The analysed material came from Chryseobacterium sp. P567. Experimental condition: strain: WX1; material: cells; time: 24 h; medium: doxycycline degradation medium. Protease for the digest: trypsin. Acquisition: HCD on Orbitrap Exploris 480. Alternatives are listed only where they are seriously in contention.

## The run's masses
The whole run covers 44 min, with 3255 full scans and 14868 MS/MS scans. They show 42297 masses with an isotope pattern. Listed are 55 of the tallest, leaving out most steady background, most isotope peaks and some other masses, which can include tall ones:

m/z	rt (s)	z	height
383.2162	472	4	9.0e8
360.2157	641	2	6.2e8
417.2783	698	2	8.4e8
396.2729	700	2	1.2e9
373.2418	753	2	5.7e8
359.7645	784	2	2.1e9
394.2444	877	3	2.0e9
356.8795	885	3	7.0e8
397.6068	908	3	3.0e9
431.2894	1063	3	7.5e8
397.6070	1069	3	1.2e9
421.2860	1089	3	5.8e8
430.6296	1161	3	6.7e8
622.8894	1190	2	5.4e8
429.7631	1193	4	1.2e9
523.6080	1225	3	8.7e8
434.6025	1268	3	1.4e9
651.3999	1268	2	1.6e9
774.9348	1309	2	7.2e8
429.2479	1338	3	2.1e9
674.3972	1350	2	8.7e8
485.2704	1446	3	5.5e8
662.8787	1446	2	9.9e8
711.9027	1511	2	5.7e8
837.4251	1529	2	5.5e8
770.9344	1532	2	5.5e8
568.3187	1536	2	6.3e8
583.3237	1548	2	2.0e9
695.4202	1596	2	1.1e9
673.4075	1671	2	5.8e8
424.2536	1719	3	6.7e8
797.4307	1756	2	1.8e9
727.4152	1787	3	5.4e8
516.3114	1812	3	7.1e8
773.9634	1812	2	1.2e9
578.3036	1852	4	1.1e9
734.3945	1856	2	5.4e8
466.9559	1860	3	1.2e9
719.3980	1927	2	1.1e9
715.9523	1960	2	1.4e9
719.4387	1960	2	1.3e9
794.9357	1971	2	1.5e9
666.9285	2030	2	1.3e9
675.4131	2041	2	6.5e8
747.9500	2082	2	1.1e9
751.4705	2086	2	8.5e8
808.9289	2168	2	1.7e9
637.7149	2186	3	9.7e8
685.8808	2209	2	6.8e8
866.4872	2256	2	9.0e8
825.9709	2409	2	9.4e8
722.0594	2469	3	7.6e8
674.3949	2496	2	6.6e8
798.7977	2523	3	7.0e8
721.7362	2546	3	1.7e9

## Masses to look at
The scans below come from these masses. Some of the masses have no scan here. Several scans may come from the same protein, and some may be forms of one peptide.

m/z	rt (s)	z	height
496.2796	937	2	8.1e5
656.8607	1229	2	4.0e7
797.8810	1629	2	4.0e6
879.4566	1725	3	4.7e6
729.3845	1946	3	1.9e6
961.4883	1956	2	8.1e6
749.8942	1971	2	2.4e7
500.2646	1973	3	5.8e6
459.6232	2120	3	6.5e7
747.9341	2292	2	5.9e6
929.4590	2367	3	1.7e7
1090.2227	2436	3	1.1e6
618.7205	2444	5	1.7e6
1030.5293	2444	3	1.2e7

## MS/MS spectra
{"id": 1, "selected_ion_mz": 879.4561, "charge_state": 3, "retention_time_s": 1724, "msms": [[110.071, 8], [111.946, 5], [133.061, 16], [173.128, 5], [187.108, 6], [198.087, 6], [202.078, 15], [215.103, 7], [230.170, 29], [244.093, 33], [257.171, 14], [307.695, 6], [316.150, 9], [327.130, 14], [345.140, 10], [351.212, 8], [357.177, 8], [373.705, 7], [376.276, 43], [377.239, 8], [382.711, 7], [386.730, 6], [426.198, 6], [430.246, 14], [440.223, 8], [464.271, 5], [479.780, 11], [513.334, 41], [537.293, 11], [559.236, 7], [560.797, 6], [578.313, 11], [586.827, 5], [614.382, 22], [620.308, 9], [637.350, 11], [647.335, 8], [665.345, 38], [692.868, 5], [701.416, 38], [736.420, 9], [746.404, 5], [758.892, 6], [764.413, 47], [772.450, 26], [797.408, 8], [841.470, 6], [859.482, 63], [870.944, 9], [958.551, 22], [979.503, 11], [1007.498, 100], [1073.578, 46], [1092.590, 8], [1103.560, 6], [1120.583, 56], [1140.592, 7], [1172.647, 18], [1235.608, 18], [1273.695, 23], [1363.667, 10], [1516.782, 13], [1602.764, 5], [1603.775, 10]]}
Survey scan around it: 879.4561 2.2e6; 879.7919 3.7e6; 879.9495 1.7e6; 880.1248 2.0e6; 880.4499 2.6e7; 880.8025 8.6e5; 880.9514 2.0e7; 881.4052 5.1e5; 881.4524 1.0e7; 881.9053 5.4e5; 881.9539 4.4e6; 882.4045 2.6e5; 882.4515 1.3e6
Proposed peptide: (tmt)-FSNSVDQIN(deam)QTVDVSASTHK(tmt) (probable)
Source protein: Gliding motility protein GldL (AOB46_15490, A0A0N0ZU45, Chryseobacterium indologenes)
Identified fragments:
y1	376.276
y2	513.334
y2^2	257.171
y3	614.382
y3^2	307.695
y4	701.416
y4^2	351.212
y5	772.450
y5^2	386.730
y6	859.482
y6^2	430.246
y7	958.551
y7^2	479.780
y8	1073.578
y8^2	537.293
y9	1172.647
y9^2	586.827
y10	1273.695
y10^2	637.350
y12	1516.782
y12^2	758.892
b1	377.239
b2	464.271
b3	578.313
b4	665.345
b5	764.413
b7	1007.498
b8	1120.583
b9	1235.608
b10	1363.667
y6-H2O	841.470
y11-NH3^2	692.868
y14-NH3^2	870.944
b4-H2O	647.335
b5-H2O	746.404
b8-NH3	1103.560
a5	736.420
a7	979.503
a8	1092.590
internal SV	187.108
internal VD	215.103
internal DQ	244.093
internal TVD	316.150
internal N(deam)QT-H2O	327.130
internal N(deam)QT	345.140
internal DQI	357.177
H immonium	110.071
tag ion	230.170

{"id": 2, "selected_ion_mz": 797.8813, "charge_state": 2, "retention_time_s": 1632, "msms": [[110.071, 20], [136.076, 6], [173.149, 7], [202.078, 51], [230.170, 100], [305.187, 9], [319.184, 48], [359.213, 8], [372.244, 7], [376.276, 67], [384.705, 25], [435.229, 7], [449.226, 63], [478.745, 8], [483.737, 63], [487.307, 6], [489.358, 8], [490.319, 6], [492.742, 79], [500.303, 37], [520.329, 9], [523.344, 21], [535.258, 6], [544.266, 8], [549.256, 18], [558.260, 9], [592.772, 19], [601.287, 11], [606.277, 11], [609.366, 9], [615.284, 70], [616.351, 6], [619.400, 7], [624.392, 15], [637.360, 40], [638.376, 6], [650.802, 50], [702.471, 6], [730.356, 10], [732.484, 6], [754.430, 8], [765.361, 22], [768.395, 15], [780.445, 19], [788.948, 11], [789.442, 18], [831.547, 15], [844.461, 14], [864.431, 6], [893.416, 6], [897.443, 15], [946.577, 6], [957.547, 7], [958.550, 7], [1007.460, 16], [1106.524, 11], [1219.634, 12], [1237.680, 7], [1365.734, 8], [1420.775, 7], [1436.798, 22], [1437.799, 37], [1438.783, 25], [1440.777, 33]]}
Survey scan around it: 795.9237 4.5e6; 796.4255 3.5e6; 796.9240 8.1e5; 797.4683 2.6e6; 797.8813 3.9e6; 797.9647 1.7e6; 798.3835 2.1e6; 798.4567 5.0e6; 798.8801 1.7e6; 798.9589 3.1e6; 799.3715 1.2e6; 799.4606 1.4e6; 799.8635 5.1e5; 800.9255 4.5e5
Proposed peptide: (tmt)-AAQHMESMNALY (confident)
Source protein: Gliding motility protein GldL (AOB46_15490, A0A0N0ZU45, Chryseobacterium indologenes)
Identified fragments:
b2	372.244
b3	500.303
b4	637.360
b5	768.395
b6	897.443
b6^2	449.226
b7^2	492.742
b8^2	558.260
b9^2	615.284
b10^2	650.802
b7-H2O^2	483.737
b8-H2O^2	549.256
b9-H2O^2	606.277
a4	609.366
H immonium	110.071
Y immonium	136.076
tag ion	230.170

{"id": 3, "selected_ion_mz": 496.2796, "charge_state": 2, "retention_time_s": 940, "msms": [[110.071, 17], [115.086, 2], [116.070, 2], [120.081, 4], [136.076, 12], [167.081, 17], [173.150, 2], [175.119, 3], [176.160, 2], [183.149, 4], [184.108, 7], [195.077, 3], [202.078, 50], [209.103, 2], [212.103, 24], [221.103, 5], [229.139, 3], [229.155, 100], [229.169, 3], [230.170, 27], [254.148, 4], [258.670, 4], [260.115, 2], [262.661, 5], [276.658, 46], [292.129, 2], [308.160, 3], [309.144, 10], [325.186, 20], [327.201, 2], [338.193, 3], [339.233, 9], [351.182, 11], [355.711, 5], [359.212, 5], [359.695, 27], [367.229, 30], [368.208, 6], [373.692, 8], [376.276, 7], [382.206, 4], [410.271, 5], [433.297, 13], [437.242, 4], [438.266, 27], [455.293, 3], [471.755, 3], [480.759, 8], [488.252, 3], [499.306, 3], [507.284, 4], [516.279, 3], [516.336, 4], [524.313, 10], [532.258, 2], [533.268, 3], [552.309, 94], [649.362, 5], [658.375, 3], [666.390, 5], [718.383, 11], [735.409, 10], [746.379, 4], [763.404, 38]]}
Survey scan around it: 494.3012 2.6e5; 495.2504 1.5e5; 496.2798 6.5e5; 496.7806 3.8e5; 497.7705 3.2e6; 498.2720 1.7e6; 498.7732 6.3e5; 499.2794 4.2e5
Proposed peptide: (tmt)-HANPNPL (likely)
Source protein: Gliding motility protein GldL (AOB46_15490, A0A0N0ZU45, Chryseobacterium indologenes), if the peptide is right
Identified fragments:
y2	229.155
b1	367.229
b2	438.266
b3	552.309
b4	649.362
b4^2	325.186
b5	763.404
b5^2	382.206
b5-NH3	746.379
b5-NH3^2	373.692
a1	339.233
a2	410.271
a3	524.313
a5	735.409
internal NP-CO	184.108
internal NP	212.103
H immonium	110.071
tag ion	230.170

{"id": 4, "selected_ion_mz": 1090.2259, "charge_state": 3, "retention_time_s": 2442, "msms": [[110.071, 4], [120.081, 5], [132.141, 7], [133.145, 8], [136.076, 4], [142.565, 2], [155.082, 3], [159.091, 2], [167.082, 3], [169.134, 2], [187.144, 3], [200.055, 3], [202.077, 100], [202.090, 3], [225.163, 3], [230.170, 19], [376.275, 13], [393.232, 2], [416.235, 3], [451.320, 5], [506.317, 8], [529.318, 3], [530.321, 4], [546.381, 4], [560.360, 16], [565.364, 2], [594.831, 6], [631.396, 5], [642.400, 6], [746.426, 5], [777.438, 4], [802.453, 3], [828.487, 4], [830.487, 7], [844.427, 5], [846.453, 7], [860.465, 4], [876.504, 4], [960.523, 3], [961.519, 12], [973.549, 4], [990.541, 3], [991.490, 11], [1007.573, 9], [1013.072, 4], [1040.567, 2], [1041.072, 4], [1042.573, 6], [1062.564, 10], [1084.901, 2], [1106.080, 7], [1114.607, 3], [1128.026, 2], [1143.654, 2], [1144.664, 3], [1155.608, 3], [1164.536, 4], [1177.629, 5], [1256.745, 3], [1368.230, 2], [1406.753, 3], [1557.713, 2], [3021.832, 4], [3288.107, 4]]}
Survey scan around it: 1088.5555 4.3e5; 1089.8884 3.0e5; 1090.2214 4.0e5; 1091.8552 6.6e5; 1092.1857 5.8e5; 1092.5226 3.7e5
Proposed peptide: (tmt)-YLPNEPVANDEM(ox)ETYLGLINDAPSK(tmt) picked at isotope +1 (confident)
Source protein: StlD/DarB family beta-ketosynthase (EU348_12810, A0A411DNR3, Chryseobacterium indologenes)
Identified fragments:
y1	376.275
y3	560.360
y4	631.396
y5	746.426
y6	860.465
y7	973.549
y9	1143.654
y10	1256.745
b1	393.232
b2	506.317
b5	846.453
b7	1042.573
Y immonium	136.076
tag ion	230.170
y9+i	1144.664

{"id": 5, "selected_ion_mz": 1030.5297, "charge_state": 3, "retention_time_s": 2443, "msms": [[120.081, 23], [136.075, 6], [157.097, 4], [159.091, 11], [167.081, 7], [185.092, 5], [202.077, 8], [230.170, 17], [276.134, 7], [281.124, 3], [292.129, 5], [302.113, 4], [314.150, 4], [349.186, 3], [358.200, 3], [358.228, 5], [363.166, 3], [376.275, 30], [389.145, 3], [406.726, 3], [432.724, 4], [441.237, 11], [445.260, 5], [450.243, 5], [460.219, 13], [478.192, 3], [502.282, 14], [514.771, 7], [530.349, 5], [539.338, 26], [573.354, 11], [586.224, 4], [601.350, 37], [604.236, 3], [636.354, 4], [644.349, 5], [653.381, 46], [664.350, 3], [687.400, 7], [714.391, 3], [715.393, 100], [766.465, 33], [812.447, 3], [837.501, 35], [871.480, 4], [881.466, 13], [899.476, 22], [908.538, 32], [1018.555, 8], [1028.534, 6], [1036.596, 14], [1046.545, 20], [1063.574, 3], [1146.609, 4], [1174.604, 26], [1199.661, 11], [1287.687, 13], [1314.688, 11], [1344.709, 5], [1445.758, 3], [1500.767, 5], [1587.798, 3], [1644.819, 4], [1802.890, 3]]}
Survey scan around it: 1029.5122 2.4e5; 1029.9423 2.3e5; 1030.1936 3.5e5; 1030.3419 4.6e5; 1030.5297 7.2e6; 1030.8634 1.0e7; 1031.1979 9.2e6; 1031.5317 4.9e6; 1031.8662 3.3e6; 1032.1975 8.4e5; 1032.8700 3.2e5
Proposed peptide: (tmt)-GASGVNPSFQLGTGSWDYQAALNYK(tmt) (confident)
Source protein: Transporter (EU348_12580, A0A411DNV3, Chryseobacterium indologenes)
Identified fragments:
y1	376.275
y2	539.338
y3	653.381
y4	766.465
y5	837.501
y6	908.538
y7	1036.596
y8	1199.661
y9	1314.688
y10	1500.767
y11	1587.798
y12	1644.819
y14	1802.890
b2	358.228
b3	445.260
b4	502.282
b5	601.350
b6	715.393
b7	812.447
b8	899.476
b9	1046.545
b10	1174.604
b11	1287.687
b12	1344.709
b13	1445.758
y3-NH3	636.354
b8-H2O	881.466
b9-H2O	1028.534
a5	573.354
a6	687.400
a8	871.480
a9	1018.555
a10	1146.609
internal GV	157.097
internal PS-H2O	167.081
internal PS	185.092
internal FQ	276.134
internal YQ	292.129
internal WD	302.113
internal SFQ	363.166
internal SWD	389.145
internal PSFQ	460.219
internal DYQA	478.192
F immonium	120.081
Y immonium	136.075
W immonium	159.091
tag ion	230.170

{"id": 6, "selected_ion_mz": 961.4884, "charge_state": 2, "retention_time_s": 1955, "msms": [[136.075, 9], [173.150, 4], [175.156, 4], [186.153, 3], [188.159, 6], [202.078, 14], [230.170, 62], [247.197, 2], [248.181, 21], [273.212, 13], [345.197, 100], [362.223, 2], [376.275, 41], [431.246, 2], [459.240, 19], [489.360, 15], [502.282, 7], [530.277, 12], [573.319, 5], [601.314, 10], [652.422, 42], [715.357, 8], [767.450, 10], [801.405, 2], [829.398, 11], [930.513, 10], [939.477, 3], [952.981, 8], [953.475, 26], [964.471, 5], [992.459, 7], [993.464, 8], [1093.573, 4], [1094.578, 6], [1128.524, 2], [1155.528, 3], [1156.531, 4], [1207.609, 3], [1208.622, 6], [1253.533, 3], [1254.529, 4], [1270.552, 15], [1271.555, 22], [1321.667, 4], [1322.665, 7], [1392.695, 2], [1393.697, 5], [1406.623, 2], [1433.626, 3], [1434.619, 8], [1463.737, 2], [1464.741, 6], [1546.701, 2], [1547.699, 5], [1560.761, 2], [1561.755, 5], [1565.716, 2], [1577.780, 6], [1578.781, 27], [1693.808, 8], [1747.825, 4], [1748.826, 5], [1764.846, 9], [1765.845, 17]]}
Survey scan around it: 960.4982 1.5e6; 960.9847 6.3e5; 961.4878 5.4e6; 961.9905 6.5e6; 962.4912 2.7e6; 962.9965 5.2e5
Proposed peptide: (tmt)-N(deam)NAANNYYDYLK(tmt) (confident)
Source protein: 4Fe-4S dicluster domain-containing protein (EU348_18225, A0A411DRM4, Chryseobacterium indologenes)
Identified fragments:
y1	376.275
y2	489.360
y3	652.422
y4	767.450
y5	930.513
y6	1093.573
y7	1207.609
y8	1321.667
y9	1392.695
y10	1463.737
y11	1577.780
b1	345.197
b2	459.240
b3	530.277
b4	601.314
b5	715.357
b6	829.398
b7	992.459
b8	1155.528
b9	1270.552
b10	1433.626
b11	1546.701
y11-NH3	1560.761
b9-NH3	1253.533
a2	431.246
a3	502.282
a4	573.319
a6	801.405
a7	964.471
prec-NH3^2	952.981
Y immonium	136.075
tag ion	230.170
b7+i	993.464
b8+i	1156.531
b9-NH3+i	1254.529
b9+i	1271.555

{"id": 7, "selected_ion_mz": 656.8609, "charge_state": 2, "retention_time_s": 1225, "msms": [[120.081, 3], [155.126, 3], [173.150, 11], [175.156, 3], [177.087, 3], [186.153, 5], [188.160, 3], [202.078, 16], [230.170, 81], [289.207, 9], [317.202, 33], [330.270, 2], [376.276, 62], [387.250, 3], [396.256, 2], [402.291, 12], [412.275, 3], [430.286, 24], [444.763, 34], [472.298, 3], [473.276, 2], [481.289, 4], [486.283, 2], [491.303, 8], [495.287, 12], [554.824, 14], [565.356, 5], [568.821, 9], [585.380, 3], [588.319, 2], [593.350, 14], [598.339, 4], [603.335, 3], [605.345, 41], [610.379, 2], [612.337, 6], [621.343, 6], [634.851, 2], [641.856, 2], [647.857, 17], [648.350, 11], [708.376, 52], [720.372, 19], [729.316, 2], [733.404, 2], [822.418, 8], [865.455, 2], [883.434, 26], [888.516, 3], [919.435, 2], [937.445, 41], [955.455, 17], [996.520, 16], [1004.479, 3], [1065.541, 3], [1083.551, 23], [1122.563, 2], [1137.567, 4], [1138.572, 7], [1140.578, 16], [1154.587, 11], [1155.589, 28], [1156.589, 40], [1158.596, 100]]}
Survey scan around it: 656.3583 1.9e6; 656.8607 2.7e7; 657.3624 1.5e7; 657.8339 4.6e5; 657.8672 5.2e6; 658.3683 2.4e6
Proposed peptide: (tmt)-SLYDNDK(tmt) (confident)
Source protein: 4Fe-4S dicluster domain-containing protein (EU348_18225, A0A411DRM4, Chryseobacterium indologenes)
Identified fragments:
y1	376.276
y2	491.303
y3	605.345
y4	720.372
y5	883.434
y6	996.520
b1	317.202
b2	430.286
b3	593.350
b4	708.376
b5	822.418
b6	937.445
y3-NH3	588.319
b2-H2O	412.275
b6-H2O	919.435
a1	289.207
a2	402.291
a3	565.356
prec-H2O^2	647.857
prec-NH3^2	648.350
tag ion	230.170

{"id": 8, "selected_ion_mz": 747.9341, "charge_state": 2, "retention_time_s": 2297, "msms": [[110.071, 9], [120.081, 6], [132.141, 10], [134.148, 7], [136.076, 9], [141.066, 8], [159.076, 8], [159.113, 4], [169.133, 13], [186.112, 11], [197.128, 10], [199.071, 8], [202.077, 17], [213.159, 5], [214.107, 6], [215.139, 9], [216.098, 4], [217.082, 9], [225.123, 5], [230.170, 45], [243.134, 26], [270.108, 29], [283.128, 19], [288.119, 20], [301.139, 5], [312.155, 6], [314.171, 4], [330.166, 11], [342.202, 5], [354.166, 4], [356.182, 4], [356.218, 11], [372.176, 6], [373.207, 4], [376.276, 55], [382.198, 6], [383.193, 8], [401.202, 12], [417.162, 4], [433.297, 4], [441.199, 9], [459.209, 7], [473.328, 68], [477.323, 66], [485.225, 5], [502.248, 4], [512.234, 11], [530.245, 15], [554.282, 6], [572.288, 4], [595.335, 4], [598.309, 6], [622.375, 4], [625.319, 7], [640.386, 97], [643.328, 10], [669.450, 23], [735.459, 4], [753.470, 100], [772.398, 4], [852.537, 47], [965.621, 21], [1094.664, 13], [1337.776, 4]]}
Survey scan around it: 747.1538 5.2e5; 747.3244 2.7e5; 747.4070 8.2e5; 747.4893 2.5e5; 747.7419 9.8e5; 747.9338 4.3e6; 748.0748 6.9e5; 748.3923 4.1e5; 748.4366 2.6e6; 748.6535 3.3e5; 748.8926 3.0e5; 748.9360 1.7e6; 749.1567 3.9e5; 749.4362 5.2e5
Proposed peptide: ASELELVLYTK(tmt) (confident)
Source protein: 4Fe-4S dicluster domain-containing protein (EU348_18225, A0A411DRM4, Chryseobacterium indologenes)
Identified fragments:
y1	376.276
y2	477.323
y3	640.386
y4	753.470
y5	852.537
y6	965.621
y7	1094.664
b2	159.076
b3	288.119
b4	401.202
b5	530.245
b6	643.328
y3-H2O	622.375
y4-H2O	735.459
b2-H2O	141.066
b3-H2O	270.108
b4-H2O	383.193
b5-H2O	512.234
b6-H2O	625.319
a4	373.207
a5	502.248
internal SE-H2O	199.071
internal LV	213.159
internal EL-CO	215.139
internal SE	217.082
internal EL-H2O	225.123
internal EL	243.134
internal SEL-H2O	312.155
internal SEL	330.166
internal ELV	342.202
internal ELE-H2O	354.166
internal LEL	356.218
internal ELE	372.176
internal SELE	459.209
Y immonium	136.076
tag ion	230.170

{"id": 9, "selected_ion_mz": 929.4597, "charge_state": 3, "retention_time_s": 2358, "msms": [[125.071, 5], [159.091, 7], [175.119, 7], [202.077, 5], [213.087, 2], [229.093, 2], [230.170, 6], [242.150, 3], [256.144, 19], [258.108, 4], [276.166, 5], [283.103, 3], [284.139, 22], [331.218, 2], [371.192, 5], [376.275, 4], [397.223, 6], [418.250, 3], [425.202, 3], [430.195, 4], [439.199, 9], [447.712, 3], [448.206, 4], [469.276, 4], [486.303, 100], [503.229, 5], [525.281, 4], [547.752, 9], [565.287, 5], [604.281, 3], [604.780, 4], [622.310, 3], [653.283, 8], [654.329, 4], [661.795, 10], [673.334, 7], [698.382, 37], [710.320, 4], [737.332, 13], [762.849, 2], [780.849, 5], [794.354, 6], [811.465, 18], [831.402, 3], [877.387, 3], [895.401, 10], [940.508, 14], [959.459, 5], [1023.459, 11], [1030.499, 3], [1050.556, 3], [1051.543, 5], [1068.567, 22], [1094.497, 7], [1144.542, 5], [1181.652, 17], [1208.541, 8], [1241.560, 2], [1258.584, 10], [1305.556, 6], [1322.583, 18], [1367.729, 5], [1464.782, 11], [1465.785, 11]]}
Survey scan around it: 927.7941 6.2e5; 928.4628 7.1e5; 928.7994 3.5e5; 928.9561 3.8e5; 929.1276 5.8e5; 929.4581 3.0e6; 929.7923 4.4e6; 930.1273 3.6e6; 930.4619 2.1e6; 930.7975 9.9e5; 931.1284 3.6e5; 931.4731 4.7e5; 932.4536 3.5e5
Proposed peptide: (tmt)-TSM(ox)GDGTQANNPWLQELPDPITR (confident)
Source protein: 4Fe-4S dicluster domain-containing protein (EU348_18225, A0A411DRM4, Chryseobacterium indologenes)
Identified fragments:
y1	175.119
y2	276.166
y4	486.303
y6	698.382
y7	811.465
y8	940.508
y9	1068.567
y10	1181.652
y11	1367.729
y12	1464.782
b1	331.218
b2	418.250
b3	565.287
b4	622.310
b5	737.332
b6	794.354
b7	895.401
b8	1023.459
b9	1094.497
b10	1208.541
b11	1322.583
y4-NH3	469.276
y9-H2O	1050.556
y9-NH3	1051.543
b5-CH4SO	673.334
b7-CH4SO	831.402
b7-H2O	877.387
b8-CH4SO	959.459
b9-CH4SO	1030.499
b10-CH4SO	1144.542
b11-CH4SO	1258.584
b11-NH3	1305.556
internal PD	213.087
internal NN	229.093
internal LQ	242.150
internal PW-CO	256.144
internal QE	258.108
internal PW	284.139
internal LQE	371.192
internal PWL	397.223
internal PWLQ	525.281
internal PWLQE	654.329
W immonium	159.091
tag ion	230.170
y12+i	1465.785

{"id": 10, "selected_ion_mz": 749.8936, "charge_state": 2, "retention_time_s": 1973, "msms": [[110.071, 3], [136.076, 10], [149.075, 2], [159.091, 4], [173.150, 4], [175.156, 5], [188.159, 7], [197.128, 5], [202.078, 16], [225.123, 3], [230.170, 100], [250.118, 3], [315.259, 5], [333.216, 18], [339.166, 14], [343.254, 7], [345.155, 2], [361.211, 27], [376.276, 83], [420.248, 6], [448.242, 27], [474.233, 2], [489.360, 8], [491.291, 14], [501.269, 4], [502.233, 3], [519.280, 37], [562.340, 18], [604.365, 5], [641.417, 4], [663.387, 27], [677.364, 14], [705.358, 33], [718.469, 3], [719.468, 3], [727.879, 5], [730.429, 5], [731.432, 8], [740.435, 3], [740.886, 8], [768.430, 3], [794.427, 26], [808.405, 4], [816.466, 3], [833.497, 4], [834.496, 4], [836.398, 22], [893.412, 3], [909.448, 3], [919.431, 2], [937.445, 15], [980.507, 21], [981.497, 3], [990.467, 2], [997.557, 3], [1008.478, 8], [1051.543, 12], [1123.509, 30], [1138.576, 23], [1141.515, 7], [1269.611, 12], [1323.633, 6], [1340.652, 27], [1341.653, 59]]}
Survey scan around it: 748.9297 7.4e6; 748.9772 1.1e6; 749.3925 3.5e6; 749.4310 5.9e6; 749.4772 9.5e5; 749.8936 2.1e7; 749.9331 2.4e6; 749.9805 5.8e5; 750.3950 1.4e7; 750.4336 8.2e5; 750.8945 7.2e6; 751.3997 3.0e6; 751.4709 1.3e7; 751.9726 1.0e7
Proposed peptide: (tmt)-MSAWMTADK(tmt) (confident)
Source protein: StlD/DarB family beta-ketosynthase (EU348_12810, A0A411DNR3, Chryseobacterium indologenes)
Identified fragments:
y1	376.276
y3	562.340
y4	663.387
y5	794.427
y6	980.507
y7	1051.543
y8	1138.576
b1	361.211
b2	448.242
b3	519.280
b4	705.358
b5	836.398
b6	937.445
b7	1008.478
b8	1123.509
b3-H2O	501.269
b6-H2O	919.431
b7-H2O	990.467
a1	333.216
a2	420.248
a4	677.364
a5	808.405
a6	909.448
prec-H2O^2	740.886
internal SAW	345.155
W immonium	159.091
tag ion	230.170

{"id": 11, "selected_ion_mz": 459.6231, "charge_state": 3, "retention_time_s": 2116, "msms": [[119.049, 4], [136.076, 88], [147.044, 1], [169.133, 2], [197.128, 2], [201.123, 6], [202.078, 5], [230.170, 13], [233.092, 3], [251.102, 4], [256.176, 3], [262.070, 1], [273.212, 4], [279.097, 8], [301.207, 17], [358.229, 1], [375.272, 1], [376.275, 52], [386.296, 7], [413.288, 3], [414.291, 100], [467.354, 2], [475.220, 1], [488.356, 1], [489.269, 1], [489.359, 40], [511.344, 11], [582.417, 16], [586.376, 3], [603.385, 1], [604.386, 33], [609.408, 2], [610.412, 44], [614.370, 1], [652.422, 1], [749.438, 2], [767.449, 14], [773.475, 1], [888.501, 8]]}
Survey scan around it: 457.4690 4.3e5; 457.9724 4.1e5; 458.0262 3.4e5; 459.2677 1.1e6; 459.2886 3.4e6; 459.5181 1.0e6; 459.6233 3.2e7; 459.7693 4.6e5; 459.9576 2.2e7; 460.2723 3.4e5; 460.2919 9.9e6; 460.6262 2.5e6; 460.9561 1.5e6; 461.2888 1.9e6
Proposed peptide: (tmt)-ALPVYDLK(tmt) (confident)
Source protein: 4Fe-4S dicluster domain-containing protein (EU348_18225, A0A411DRM4, Chryseobacterium indologenes)
Identified fragments:
y1	376.275
y2	489.359
y3	604.386
y4	767.449
b1	301.207
b2	414.291
b3	511.344
b4	610.412
b5	773.475
b6	888.501
y3-H2O	586.376
y4-H2O	749.438
a1	273.212
a2	386.296
a4	582.417
internal PV-CO	169.133
internal PV	197.128
internal YD-CO	251.102
internal YD	279.097
internal PVYD	475.220
Y immonium	136.076
tag ion	230.170

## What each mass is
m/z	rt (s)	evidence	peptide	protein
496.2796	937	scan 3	(tmt)-HANPNPL (uncertain)	Gliding motility protein GldL (A0A0N0ZU45), if the peptide is right
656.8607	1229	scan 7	(tmt)-SLYDNDK(tmt)	4Fe-4S dicluster domain-containing protein (A0A411DRM4)
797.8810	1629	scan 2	(tmt)-AAQHMESMNALY	Gliding motility protein GldL (A0A0N0ZU45)
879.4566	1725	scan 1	(tmt)-FSNSVDQIN(deam)QTVDVSASTHK(tmt)	Gliding motility protein GldL (A0A0N0ZU45)
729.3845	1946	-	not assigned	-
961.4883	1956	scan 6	(tmt)-N(deam)NAANNYYDYLK(tmt)	4Fe-4S dicluster domain-containing protein (A0A411DRM4)
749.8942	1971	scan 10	(tmt)-MSAWMTADK(tmt)	StlD/DarB family beta-ketosynthase (A0A411DNR3)
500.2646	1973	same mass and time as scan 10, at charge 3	(tmt)-MSAWMTADK(tmt)	StlD/DarB family beta-ketosynthase (A0A411DNR3)
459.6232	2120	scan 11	(tmt)-ALPVYDLK(tmt)	4Fe-4S dicluster domain-containing protein (A0A411DRM4)
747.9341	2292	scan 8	ASELELVLYTK(tmt)	4Fe-4S dicluster domain-containing protein (A0A411DRM4)
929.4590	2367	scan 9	(tmt)-TSM(ox)GDGTQANNPWLQELPDPITR	4Fe-4S dicluster domain-containing protein (A0A411DRM4)
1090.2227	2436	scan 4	(tmt)-YLPNEPVANDEM(ox)ETYLGLINDAPSK(tmt) picked at isotope +1	StlD/DarB family beta-ketosynthase (A0A411DNR3)
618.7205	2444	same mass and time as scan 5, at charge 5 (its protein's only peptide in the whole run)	(tmt)-GASGVNPSFQLGTGSWDYQAALNYK(tmt)	Transporter (A0A411DNV3) (rests on one peptide)
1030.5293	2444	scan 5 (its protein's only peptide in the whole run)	(tmt)-GASGVNPSFQLGTGSWDYQAALNYK(tmt)	Transporter (A0A411DNV3) (rests on one peptide)

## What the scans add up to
- Scans 1 and 2: 2 peptides of Gliding motility protein GldL (AOB46_15490, A0A0N0ZU45, Chryseobacterium indologenes). These scans cover residues 135-154 and 162-173 of its 231 residues. Scan 3 may belong here too.
- Scans 4 and 10: 2 peptides of StlD/DarB family beta-ketosynthase (EU348_12810, A0A411DNR3, Chryseobacterium indologenes). These scans cover residues 12-36 and 155-163 of its 379 residues.
- Scans 6, 7, 8, 9 and 11: 5 peptides of 4Fe-4S dicluster domain-containing protein (EU348_18225, A0A411DRM4, Chryseobacterium indologenes). These scans cover residues 141-147, 232-239, 485-496 and 544-577 of its 1020 residues.